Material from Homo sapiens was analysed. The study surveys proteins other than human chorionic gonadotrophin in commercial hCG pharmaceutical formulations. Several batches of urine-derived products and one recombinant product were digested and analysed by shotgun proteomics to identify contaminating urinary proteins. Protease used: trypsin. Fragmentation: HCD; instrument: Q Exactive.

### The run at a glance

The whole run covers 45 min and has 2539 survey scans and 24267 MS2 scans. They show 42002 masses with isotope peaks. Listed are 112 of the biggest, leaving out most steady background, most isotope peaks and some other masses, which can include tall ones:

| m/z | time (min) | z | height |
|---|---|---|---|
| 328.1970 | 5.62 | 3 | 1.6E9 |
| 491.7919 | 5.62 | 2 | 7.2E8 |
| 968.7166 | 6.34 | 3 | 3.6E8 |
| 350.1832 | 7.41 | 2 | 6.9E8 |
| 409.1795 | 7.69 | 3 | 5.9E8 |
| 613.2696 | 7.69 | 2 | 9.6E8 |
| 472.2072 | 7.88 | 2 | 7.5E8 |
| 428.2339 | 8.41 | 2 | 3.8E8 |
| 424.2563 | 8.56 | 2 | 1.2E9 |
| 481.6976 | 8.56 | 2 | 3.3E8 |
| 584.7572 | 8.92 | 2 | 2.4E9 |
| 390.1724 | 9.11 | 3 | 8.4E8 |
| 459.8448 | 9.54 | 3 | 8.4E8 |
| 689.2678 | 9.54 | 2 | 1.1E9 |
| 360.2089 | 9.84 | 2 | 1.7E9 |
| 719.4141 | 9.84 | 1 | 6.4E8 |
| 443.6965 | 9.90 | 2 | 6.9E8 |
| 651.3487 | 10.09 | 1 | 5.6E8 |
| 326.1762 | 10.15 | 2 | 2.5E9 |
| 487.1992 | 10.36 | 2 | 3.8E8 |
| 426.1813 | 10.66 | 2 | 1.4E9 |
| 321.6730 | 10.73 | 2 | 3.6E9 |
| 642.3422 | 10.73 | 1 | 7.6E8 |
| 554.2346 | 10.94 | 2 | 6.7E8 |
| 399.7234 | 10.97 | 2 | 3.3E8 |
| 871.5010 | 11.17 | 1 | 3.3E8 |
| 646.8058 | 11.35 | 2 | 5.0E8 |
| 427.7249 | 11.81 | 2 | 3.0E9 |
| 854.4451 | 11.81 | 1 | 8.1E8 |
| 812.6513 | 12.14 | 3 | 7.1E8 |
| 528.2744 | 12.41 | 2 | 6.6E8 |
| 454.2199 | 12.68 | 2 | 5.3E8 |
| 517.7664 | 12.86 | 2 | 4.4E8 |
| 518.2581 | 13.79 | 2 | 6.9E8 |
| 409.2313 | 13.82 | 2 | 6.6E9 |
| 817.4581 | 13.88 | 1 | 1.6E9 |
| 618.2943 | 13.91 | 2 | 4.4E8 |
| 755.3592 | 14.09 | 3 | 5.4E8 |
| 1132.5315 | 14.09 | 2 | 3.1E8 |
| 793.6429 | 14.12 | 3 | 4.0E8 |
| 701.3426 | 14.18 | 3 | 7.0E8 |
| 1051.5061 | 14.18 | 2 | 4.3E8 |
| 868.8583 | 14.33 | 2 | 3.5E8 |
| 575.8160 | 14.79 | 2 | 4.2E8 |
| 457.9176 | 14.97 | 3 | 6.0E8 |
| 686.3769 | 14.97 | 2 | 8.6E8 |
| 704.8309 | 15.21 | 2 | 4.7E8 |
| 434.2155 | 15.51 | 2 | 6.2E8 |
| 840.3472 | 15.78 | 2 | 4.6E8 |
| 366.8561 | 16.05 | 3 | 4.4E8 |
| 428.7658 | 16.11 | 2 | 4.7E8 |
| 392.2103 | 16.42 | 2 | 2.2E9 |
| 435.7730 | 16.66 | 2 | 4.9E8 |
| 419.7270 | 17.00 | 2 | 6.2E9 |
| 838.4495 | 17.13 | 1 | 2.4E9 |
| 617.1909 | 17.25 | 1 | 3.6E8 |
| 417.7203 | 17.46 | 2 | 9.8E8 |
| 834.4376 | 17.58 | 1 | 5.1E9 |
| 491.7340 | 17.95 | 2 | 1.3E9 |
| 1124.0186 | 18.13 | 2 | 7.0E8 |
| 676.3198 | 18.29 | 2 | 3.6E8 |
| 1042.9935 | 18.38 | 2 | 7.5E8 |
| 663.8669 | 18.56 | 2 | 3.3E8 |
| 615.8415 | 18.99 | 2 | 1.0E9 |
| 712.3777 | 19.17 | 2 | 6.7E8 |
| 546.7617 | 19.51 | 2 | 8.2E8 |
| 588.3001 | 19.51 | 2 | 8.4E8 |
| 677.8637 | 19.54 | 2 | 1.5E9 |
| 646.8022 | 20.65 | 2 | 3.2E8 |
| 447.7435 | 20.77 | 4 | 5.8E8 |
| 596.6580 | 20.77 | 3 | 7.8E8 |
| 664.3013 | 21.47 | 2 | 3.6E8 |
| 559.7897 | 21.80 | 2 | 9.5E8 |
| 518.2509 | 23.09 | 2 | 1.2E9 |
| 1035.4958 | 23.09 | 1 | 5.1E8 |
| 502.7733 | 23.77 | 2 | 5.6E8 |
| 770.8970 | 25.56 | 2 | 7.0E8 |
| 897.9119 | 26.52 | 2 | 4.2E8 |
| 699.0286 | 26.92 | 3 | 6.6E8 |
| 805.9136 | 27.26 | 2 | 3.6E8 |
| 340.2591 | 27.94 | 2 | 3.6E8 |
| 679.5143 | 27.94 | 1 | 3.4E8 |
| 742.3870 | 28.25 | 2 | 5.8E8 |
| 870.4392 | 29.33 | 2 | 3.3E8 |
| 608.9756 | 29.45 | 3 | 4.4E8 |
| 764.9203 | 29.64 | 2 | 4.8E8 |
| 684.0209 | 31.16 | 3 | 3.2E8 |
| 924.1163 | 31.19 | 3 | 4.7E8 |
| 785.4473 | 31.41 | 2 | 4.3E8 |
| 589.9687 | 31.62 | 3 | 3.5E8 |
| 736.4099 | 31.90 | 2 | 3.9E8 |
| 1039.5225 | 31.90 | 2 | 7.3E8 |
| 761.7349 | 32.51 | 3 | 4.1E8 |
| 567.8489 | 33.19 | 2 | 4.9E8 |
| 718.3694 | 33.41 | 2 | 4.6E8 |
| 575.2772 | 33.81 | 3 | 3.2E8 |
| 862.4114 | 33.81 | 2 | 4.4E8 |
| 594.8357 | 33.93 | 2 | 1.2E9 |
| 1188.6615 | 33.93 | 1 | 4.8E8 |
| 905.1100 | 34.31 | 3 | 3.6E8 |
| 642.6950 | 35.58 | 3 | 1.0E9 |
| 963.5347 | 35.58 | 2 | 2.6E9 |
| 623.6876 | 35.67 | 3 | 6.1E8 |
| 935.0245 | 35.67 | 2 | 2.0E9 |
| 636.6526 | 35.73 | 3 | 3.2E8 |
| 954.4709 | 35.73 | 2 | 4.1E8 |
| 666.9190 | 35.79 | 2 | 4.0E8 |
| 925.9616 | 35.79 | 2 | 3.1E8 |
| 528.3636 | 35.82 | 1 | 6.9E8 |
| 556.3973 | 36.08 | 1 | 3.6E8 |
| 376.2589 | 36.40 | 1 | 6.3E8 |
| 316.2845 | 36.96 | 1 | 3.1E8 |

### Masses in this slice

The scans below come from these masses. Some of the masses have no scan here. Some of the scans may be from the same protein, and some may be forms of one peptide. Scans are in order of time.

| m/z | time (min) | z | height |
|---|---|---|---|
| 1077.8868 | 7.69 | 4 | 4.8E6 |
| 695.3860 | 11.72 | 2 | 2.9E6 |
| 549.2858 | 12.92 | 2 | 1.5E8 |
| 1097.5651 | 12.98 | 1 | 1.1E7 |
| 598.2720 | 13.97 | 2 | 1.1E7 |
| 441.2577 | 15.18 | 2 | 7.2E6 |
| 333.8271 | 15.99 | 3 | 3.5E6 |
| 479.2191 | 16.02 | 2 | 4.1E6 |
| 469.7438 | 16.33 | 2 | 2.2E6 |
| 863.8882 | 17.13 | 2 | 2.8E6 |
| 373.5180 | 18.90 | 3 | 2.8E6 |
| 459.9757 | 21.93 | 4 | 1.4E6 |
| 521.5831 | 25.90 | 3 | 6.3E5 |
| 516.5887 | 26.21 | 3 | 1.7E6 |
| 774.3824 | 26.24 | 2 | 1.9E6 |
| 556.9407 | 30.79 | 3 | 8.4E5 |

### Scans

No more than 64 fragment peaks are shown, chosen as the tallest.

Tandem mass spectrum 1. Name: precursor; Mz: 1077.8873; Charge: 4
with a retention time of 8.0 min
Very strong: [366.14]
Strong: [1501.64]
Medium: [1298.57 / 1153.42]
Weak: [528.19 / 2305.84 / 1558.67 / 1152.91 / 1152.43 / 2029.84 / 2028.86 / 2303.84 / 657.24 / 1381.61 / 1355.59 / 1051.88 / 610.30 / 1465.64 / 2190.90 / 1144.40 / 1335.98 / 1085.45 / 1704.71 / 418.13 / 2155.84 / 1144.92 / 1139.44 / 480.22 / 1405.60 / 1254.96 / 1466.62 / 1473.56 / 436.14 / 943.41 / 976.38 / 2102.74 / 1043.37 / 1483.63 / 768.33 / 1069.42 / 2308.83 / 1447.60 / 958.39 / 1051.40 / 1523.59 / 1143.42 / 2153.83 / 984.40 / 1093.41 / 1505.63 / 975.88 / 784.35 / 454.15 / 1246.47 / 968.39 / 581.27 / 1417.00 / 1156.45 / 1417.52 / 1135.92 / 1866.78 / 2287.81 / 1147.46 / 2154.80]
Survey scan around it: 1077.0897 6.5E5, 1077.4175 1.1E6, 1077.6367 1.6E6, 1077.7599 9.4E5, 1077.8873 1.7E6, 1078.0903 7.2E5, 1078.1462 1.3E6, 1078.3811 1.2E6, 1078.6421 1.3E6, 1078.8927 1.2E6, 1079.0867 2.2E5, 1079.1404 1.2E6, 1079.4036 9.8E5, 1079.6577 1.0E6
Fragment assignments: -
First choice: not identified

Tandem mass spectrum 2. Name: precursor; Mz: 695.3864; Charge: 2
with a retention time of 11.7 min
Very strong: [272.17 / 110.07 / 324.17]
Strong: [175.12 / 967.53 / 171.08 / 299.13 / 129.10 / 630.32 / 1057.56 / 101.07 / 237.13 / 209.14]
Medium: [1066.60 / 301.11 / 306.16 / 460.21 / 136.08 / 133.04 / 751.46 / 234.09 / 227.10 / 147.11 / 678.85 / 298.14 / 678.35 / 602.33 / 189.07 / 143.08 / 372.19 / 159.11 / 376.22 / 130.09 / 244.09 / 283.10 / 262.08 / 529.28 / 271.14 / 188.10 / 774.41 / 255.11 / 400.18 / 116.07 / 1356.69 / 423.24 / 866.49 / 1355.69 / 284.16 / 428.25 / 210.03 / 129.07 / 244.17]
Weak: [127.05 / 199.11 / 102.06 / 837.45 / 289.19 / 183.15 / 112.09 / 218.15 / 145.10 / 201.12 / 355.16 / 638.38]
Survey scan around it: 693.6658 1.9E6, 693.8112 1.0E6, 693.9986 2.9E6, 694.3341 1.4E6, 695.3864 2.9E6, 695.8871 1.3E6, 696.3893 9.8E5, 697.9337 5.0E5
Fragment assignments: {"147.11": "y1+ +K", "244.17": "y2+ +P", "638.38": "y5+ +THR", "751.46": "y6+ +L", "866.49": "y7+ +D", "967.53": "y8+ +T", "1066.60": "y9+ +V", "602.33": "y10++ +H", "324.17": "b3+ +SVH", "423.24": "b4+ +V", "129.10": "y1-H2O+", "130.09": "y1-NH3+", "306.16": "b3-H2O+", "159.11": "a2+", "110.07": "imm. H", "112.09": "imm. R-NH3"}
First choice: SVHVTDLTHRPK (0.99)
From: Myeloid cell surface antigen CD33 (CD33, P20138)

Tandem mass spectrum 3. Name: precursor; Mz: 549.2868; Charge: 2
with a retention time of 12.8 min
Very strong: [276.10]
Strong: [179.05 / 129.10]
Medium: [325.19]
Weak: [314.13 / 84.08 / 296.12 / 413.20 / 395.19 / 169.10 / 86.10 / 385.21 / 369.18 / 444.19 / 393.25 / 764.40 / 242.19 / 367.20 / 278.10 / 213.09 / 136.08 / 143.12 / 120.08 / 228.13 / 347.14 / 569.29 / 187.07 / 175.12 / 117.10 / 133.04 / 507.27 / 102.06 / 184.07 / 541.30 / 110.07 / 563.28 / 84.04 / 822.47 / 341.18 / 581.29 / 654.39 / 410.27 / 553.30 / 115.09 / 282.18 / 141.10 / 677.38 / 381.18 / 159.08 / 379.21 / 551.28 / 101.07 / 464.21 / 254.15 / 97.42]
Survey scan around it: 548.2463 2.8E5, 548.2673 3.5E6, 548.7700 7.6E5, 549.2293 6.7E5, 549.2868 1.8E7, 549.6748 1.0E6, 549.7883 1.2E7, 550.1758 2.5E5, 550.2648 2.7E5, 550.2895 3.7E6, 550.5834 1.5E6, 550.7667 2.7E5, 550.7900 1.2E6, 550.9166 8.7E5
Fragment assignments: {"179.05": "y1+ +C(+57.02)", "276.10": "y2+ +P", "347.14": "y3+ +A", "444.19": "y4+ +P", "242.19": "b2+ +LK", "654.39": "b6+", "822.47": "b8+ +PA", "141.10": "int. PA-CO", "169.10": "int. PA", "213.09": "int. PD", "296.12": "int. PDT-H2O", "314.13": "int. PDT", "341.18": "int. KPD", "413.20": "int. PDTV", "581.29": "int. PDTVPA", "84.08": "imm. K-NH3", "86.10": "imm. L/I", "133.04": "imm. C(cam)"}
First choice: LKPDTVPAPC(+57.02) (0.98)
From: Growth/differentiation factor 15 (GDF15, Q99988)

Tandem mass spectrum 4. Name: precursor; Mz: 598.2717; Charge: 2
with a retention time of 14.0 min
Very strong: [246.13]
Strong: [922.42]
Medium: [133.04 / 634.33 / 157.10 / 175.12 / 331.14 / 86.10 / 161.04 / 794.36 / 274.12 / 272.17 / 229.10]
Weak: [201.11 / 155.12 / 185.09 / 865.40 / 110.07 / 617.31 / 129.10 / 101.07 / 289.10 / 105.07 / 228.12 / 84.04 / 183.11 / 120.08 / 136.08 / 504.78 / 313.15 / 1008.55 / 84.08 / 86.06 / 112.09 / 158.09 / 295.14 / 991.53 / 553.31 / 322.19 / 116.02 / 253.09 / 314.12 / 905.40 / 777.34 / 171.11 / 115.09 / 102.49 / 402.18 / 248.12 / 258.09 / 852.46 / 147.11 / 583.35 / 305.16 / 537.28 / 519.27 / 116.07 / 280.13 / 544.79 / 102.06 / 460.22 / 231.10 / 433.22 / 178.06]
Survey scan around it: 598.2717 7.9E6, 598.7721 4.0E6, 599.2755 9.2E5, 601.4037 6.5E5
Fragment assignments: {"175.12": "y1+ +R", "322.19": "y2+ +F", "537.28": "y4+ +SQ", "634.33": "y5+ +P", "794.36": "y6+ +C(+57.02)", "865.40": "y7+ +A", "922.42": "y8+ +G", "274.12": "b2+ +C(+57.02)I", "331.14": "b3+ +G", "402.18": "b4+ +A", "158.09": "y1-NH3+", "305.16": "y2-NH3+", "433.22": "y3-NH3+", "519.27": "y4-H2O+", "617.31": "y5-NH3+", "777.34": "y6-NH3+", "905.40": "y8-NH3+", "133.04": "a1+", "246.13": "a2+", "157.10": "int. PS-CO", "171.11": "int. IG", "185.09": "int. PS", "258.09": "int. C(+57.02)P", "289.10": "int. GAC(+57.02)", "295.14": "int. PSQ-H2O", "313.15": "int. PSQ", "460.22": "int. PSQF", "84.04": "imm. Q-NH3", "86.10": "imm. L/I", "101.07": "imm. Q", "112.09": "imm. R-NH3", "120.08": "imm. F"}
First choice: C(+57.02)IGAC(+57.02)PSQFR (0.99)
From: Growth/differentiation factor 15 (GDF15, Q99988)

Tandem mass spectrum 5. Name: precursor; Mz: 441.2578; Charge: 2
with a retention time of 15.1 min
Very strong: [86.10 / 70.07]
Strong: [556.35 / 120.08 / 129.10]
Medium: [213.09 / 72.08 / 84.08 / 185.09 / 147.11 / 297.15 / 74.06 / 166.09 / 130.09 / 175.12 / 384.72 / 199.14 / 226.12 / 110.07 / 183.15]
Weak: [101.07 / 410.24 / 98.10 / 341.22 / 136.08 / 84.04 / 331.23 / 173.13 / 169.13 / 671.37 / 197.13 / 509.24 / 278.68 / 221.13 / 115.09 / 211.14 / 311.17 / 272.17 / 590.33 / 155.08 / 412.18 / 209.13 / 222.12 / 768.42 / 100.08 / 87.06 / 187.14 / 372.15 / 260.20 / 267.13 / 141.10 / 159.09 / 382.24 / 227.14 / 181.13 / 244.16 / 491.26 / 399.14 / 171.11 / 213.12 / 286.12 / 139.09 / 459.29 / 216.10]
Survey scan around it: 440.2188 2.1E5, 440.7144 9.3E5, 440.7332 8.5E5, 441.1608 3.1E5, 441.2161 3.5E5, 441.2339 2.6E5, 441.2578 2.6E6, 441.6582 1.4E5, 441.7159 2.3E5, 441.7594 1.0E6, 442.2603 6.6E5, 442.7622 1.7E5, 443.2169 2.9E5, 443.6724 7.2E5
Fragment assignments: {"147.11": "y1+ +K", "260.20": "y2+ +L", "331.23": "y3+ +A", "459.29": "y4+ +Q", "556.35": "y5+ +P", "278.68": "y5++", "671.37": "y6+ +D", "768.42": "y7+ +P", "384.72": "y7++", "211.14": "b2+ +LP", "129.10": "y1-H2O+", "130.09": "y1-NH3+", "183.15": "a2+", "185.09": "int. PD-CO", "213.09": "int. PD", "226.12": "int. PQ", "297.15": "int. PQA", "410.24": "int. PQAL", "412.18": "int. DPQA", "509.24": "int. PDPQA", "70.07": "imm. P", "84.04": "imm. Q-NH3", "84.08": "imm. K-NH3", "86.10": "imm. L/I", "101.07": "imm. Q"}
First choice: LPDPQALK (0.99)
From: Progranulin (GRN, P28799)

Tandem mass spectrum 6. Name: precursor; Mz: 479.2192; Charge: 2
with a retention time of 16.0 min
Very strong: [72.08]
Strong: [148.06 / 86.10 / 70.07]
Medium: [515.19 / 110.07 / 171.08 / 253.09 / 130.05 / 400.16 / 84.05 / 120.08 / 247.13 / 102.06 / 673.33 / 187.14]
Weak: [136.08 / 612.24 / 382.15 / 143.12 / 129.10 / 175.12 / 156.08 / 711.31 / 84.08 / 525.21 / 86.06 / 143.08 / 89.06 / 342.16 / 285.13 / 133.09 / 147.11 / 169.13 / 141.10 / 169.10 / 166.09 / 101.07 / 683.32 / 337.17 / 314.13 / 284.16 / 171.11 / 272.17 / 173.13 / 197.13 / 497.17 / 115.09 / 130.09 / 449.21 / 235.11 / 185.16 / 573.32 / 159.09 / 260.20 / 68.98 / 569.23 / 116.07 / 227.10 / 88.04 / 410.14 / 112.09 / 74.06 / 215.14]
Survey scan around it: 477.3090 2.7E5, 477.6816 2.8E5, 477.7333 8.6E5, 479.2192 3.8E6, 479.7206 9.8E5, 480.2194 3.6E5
Fragment assignments: {"148.06": "y1+ +E", "247.13": "y2+ +V", "400.16": "b3+ +DFH", "515.19": "b4+ +D", "612.24": "b5+ +P", "711.31": "b6+ +V", "130.05": "y1-H2O+", "382.15": "b3-H2O+", "497.17": "b4-H2O+", "88.04": "a1+", "235.11": "a2+", "683.32": "a6+", "169.13": "int. PV-CO", "197.13": "int. PV", "253.09": "int. HD", "285.13": "int. FH", "449.21": "int. HDPV", "70.07": "imm. P", "72.08": "imm. V", "84.05": "imm. E-H2O", "102.06": "imm. E", "110.07": "imm. H", "120.08": "imm. F"}
First choice: DFHDPVVE (0.95)
From: CMRF35-like molecule 8 (CD300A, Q9UGN4)

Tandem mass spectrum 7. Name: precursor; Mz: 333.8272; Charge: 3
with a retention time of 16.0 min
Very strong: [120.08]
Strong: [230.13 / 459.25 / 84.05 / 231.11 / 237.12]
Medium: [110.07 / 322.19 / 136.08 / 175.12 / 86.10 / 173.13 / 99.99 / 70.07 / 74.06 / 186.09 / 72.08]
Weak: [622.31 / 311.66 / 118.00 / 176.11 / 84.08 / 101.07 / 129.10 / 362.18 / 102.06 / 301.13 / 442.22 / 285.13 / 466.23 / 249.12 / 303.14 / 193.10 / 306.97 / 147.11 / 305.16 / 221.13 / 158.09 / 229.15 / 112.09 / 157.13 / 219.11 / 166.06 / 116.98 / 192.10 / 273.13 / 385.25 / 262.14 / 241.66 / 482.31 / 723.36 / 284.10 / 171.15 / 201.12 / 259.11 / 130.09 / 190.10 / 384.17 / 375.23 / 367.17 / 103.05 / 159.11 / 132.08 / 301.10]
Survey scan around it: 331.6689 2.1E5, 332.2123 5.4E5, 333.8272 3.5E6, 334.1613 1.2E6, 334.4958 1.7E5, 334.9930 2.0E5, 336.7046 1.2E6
Fragment assignments: {"175.12": "y1+ +R", "322.19": "y2+ +F", "459.25": "y3+ +H", "230.13": "y3++", "622.31": "y4+ +Y", "311.66": "y4++", "723.36": "y5+ +T", "362.18": "y5++", "158.09": "y1-NH3+", "305.16": "y2-NH3+", "442.22": "y3-NH3+", "303.14": "y4-NH3++", "259.11": "b2-H2O+", "102.06": "a1+", "249.12": "a2+", "273.13": "int. YH-CO", "285.13": "int. HF", "301.13": "int. YH", "74.06": "imm. T", "84.05": "imm. E-H2O", "110.07": "imm. H", "112.09": "imm. R-NH3", "120.08": "imm. F", "136.08": "imm. Y"}
First choice: EFTYHFR (0.99)
From: Myelin regulatory factor (MYRF, Q9Y2G1)

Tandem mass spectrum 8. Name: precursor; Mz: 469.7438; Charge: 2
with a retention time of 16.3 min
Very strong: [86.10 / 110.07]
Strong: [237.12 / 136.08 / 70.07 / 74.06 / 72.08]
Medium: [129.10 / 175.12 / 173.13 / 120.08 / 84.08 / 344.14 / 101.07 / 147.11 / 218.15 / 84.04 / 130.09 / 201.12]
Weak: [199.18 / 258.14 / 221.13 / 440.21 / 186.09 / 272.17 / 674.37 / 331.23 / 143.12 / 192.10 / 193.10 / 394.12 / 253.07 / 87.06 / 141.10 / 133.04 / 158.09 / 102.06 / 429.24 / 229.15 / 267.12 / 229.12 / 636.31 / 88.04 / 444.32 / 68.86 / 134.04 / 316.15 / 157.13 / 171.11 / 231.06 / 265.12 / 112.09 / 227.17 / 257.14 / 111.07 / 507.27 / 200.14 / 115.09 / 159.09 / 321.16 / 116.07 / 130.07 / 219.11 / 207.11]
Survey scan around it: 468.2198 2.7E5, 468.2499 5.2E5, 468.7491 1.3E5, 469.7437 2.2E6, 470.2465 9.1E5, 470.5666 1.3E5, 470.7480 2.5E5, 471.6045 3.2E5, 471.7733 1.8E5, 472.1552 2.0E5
Fragment assignments: {"147.11": "y1+ +K", "218.15": "y2+ +A", "331.23": "y3+ +L", "444.32": "y4+ +L", "674.37": "y6+ +DD", "265.12": "b2+ +TY", "129.10": "y1-H2O+", "130.09": "y1-NH3+", "200.14": "y2-H2O+", "201.12": "y2-NH3+", "74.06": "a1+", "237.12": "a2+", "344.14": "int. DDL", "394.12": "int. YDD", "84.08": "imm. K-NH3", "86.10": "imm. L/I", "88.04": "imm. D", "136.08": "imm. Y"}
First choice: TYDDLLAK (0.80); alternatively another sequence or form (0.20)
From: Growth/differentiation factor 15 (GDF15, Q99988), if the peptide is right

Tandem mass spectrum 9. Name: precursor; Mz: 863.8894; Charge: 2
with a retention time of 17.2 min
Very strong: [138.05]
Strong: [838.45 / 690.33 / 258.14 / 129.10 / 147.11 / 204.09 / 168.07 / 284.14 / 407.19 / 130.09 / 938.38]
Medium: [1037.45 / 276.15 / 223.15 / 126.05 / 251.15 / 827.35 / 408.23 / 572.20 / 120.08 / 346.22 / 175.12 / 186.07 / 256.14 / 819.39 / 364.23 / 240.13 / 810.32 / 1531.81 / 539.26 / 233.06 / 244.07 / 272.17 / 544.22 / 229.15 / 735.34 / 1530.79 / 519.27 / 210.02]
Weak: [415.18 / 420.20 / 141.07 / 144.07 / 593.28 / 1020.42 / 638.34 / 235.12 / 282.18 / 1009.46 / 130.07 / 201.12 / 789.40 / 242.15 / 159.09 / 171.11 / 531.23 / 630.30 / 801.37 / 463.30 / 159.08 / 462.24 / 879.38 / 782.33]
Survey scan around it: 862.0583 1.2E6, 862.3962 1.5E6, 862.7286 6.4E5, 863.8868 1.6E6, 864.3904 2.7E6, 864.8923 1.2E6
Fragment assignments: {"147.11": "y1+ +K", "276.15": "y2+ +E", "407.19": "y3+ +M", "593.28": "y4+ +W", "690.33": "y5+ +P", "789.40": "y6+ +V", "159.08": "b2+ +GT", "810.32": "b8+", "938.38": "b9+ +Q", "1037.45": "b10+ +V", "129.10": "y1-H2O+", "130.09": "y1-NH3+", "258.14": "y2-H2O+", "141.07": "b2-H2O+", "244.07": "b3-H2O+", "1020.42": "b10-NH3+", "782.33": "b14-NH3++", "1009.46": "a10+", "415.18": "int. PWM", "420.20": "int. QGPH", "462.24": "int. PHQV", "544.22": "int. PWME", "159.09": "imm. W"}
First choice: GTCEQGPHQVPWMEK (0.99)
From: Progranulin (GRN, P28799)

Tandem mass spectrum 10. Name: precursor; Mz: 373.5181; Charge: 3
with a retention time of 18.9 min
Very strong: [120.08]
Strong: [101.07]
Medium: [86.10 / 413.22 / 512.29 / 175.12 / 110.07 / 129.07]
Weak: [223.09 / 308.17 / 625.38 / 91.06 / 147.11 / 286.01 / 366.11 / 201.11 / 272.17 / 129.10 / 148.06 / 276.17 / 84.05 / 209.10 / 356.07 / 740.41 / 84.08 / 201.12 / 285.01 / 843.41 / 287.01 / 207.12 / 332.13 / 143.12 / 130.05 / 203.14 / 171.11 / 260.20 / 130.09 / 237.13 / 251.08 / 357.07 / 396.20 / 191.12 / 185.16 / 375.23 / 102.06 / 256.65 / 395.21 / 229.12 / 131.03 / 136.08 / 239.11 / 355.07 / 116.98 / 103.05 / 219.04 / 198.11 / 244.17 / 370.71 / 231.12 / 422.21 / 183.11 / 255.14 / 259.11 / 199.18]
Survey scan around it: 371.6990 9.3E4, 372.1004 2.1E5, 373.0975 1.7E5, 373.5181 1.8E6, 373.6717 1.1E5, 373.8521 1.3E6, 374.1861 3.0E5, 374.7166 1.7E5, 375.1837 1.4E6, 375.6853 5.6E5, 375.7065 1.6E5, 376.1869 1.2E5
Fragment assignments: {"175.12": "y1+ +R", "276.17": "y2+ +T", "413.22": "y3+ +H", "207.12": "y3++", "512.29": "y4+ +V", "256.65": "y4++", "625.38": "y5+ +L", "740.41": "y6+ +D", "370.71": "y6++", "395.21": "y3-H2O+", "396.20": "y3-NH3+", "198.11": "y3-H2O++", "191.12": "a2+", "201.12": "int. DL-CO", "229.12": "int. DL", "237.13": "int. VH", "239.11": "int. HT", "86.10": "imm. L/I", "110.07": "imm. H", "120.08": "imm. F"}
First choice: AFC(+57.02)DLVHTR (0.99)
From: Progranulin (GRN, P28799)

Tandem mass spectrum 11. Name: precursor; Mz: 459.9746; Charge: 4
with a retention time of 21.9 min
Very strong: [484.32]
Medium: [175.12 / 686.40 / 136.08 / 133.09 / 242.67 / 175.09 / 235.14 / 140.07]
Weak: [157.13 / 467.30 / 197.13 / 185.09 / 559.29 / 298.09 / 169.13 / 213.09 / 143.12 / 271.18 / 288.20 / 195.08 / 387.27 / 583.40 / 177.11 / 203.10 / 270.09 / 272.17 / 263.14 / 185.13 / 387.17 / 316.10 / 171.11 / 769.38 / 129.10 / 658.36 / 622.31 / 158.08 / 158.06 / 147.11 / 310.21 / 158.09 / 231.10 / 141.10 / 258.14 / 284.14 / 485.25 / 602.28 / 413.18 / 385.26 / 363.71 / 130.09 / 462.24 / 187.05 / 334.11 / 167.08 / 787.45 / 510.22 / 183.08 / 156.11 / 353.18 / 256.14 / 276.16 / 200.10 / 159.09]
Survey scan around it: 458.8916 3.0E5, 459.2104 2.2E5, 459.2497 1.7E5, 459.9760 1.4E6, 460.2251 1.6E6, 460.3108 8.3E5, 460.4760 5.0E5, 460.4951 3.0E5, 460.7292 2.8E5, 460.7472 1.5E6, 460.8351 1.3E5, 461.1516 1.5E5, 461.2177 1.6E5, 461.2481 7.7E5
Fragment assignments: {"175.12": "y1+ +R", "485.25": "y3+ +FY", "622.31": "y4+ +H", "769.38": "y5+ +F", "185.13": "b2+ +AL", "158.09": "y1-NH3+", "157.13": "a2+", "136.08": "imm. Y"}
First choice: ALAQPATDYHFHFYR (0.65); alternatively another sequence or form (0.35)
From: Myelin regulatory factor (MYRF, Q9Y2G1), if the peptide is right

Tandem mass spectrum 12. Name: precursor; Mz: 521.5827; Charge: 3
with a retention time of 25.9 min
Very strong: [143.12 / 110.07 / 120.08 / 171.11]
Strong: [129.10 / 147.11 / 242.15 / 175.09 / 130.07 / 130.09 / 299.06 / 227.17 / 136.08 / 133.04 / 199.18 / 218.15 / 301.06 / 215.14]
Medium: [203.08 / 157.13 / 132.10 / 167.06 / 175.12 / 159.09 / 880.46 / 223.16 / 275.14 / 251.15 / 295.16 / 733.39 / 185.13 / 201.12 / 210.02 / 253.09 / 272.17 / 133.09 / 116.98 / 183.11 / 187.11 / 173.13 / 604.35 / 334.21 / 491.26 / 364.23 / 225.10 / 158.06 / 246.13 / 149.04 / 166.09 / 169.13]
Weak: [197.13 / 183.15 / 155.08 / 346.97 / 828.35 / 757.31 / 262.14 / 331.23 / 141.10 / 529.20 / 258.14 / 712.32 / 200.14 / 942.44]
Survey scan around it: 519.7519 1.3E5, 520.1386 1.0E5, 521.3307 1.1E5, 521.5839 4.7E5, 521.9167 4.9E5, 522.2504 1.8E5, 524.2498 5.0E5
Fragment assignments: {"147.11": "y1+ +K", "218.15": "y2+ +A", "331.23": "y3+ +L", "491.26": "y4+ +C(+57.02)", "604.35": "y5+ +L", "733.39": "y6+ +E", "880.46": "y7+ +F", "203.08": "b2+ +MA", "129.10": "y1-H2O+", "130.09": "y1-NH3+", "200.14": "y2-H2O+", "201.12": "y2-NH3+", "175.09": "a2+", "110.07": "imm. H", "120.08": "imm. F", "133.04": "imm. C(cam)"}
First choice: MAVEDHFELC(+57.02)LAK (0.99)
From: SREBP regulating gene protein (SPRING1, Q9H741)

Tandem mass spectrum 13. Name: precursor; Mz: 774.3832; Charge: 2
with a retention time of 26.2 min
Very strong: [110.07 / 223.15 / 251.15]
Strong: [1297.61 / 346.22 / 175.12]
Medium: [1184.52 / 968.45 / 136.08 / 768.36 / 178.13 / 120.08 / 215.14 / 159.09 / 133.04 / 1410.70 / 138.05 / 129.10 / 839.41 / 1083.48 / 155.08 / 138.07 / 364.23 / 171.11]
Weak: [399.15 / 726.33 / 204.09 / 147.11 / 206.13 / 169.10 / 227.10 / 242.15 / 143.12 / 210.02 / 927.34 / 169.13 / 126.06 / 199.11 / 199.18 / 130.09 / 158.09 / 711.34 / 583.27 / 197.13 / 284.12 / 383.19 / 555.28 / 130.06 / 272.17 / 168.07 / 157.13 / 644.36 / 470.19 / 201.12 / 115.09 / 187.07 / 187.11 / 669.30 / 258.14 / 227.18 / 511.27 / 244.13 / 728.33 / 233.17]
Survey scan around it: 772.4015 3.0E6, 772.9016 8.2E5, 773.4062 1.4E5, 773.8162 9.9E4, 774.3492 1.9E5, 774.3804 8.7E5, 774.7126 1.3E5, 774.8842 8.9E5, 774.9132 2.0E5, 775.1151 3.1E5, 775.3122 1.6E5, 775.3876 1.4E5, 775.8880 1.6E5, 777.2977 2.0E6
Fragment assignments: {"175.12": "y1+ +R", "669.30": "y5+", "726.33": "y6+ +G", "839.41": "y7+ +L", "968.45": "y8+ +E", "1083.48": "y9+ +D", "1184.52": "y10+ +T", "1297.61": "y11+ +I", "1410.70": "y12+ +L", "251.15": "b2+ +HL", "364.23": "b3+ +I", "158.09": "y1-NH3+", "346.22": "b3-H2O+", "223.15": "a2+", "143.12": "int. LG-CO", "171.11": "int. LG", "197.13": "int. IT-H2O", "199.18": "int. LI-CO", "215.14": "int. IT", "227.18": "int. LI", "110.07": "imm. H", "136.08": "imm. Y"}
First choice: HLITDELGYVCER (0.99)
From: SREBP regulating gene protein (SPRING1, Q9H741)

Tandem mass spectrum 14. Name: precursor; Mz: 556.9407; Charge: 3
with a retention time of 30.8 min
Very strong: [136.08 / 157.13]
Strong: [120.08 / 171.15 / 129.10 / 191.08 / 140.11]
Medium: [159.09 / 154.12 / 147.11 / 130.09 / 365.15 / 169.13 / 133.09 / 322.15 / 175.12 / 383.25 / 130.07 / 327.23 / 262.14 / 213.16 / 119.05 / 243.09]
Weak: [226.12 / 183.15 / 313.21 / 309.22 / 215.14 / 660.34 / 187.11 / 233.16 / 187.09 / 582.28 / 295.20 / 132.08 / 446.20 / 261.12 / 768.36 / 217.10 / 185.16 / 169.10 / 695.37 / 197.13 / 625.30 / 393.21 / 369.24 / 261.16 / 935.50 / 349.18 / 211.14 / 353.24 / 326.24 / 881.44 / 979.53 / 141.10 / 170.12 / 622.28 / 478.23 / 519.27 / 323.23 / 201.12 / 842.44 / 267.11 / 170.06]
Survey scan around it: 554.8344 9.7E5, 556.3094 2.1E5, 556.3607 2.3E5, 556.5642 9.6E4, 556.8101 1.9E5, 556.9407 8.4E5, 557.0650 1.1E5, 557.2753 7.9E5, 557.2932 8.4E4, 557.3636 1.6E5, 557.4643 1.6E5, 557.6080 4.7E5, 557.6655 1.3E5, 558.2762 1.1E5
Fragment assignments: {"147.11": "y1+ +K", "262.14": "y2+ +D", "365.15": "y3+ +C", "478.23": "y4+ +L", "625.30": "y5+ +F", "660.34": "y11++", "129.10": "y1-H2O+", "130.09": "y1-NH3+", "322.15": "a2+", "446.20": "int. WCR", "120.08": "imm. F", "136.08": "imm. Y", "159.09": "imm. W"}
First choice: YWCRPPQIFLCDK (0.95)
From: CMRF35-like molecule 8 (CD300A, Q9UGN4)

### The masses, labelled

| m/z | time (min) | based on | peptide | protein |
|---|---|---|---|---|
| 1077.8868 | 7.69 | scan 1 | unknown | - |
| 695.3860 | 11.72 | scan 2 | SVHVTDLTHRPK | CD33 |
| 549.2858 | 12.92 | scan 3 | LKPDTVPAPC(+57.02) | GDF15 |
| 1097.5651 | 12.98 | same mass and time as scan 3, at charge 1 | LKPDTVPAPC(+57.02) | GDF15 |
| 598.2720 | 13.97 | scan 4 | C(+57.02)IGAC(+57.02)PSQFR | GDF15 |
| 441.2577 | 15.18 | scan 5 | LPDPQALK | GRN |
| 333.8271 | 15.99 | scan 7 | EFTYHFR | MYRF |
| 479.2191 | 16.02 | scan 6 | DFHDPVVE | CD300A |
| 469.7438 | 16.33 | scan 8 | TYDDLLAK (uncertain) | GDF15, if the peptide is right |
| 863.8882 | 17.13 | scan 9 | GTCEQGPHQVPWMEK | GRN |
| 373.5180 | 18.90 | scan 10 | AFC(+57.02)DLVHTR | GRN |
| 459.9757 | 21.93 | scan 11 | ALAQPATDYHFHFYR (uncertain) | MYRF, if the peptide is right |
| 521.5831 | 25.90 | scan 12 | MAVEDHFELC(+57.02)LAK | SPRING1 |
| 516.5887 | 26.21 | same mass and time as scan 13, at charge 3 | HLITDELGYVCER | SPRING1 |
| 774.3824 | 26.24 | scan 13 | HLITDELGYVCER | SPRING1 |
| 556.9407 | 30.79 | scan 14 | YWCRPPQIFLCDK | CD300A |

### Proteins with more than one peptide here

- Scans 3 and 4: 2 peptides of Growth/differentiation factor 15 (GDF15, Q99988). These scans cover residues 240-249 and 264-273 of its 308 residues. Scan 8 may belong here too.
- Scans 5, 9 and 10: 3 peptides of Progranulin (GRN, P28799). These scans cover residues 169-177, 333-347 and 354-361 of its 593 residues.
- Scans 6 and 14: 2 peptides of CMRF35-like molecule 8 (CD300A, Q9UGN4). These scans cover residues 48-60 and 112-119 of its 299 residues.
- Scans 12 and 13: 2 peptides of SREBP regulating gene protein (SPRING1, Q9H741). These scans cover residues 83-95 and 160-172 of its 205 residues.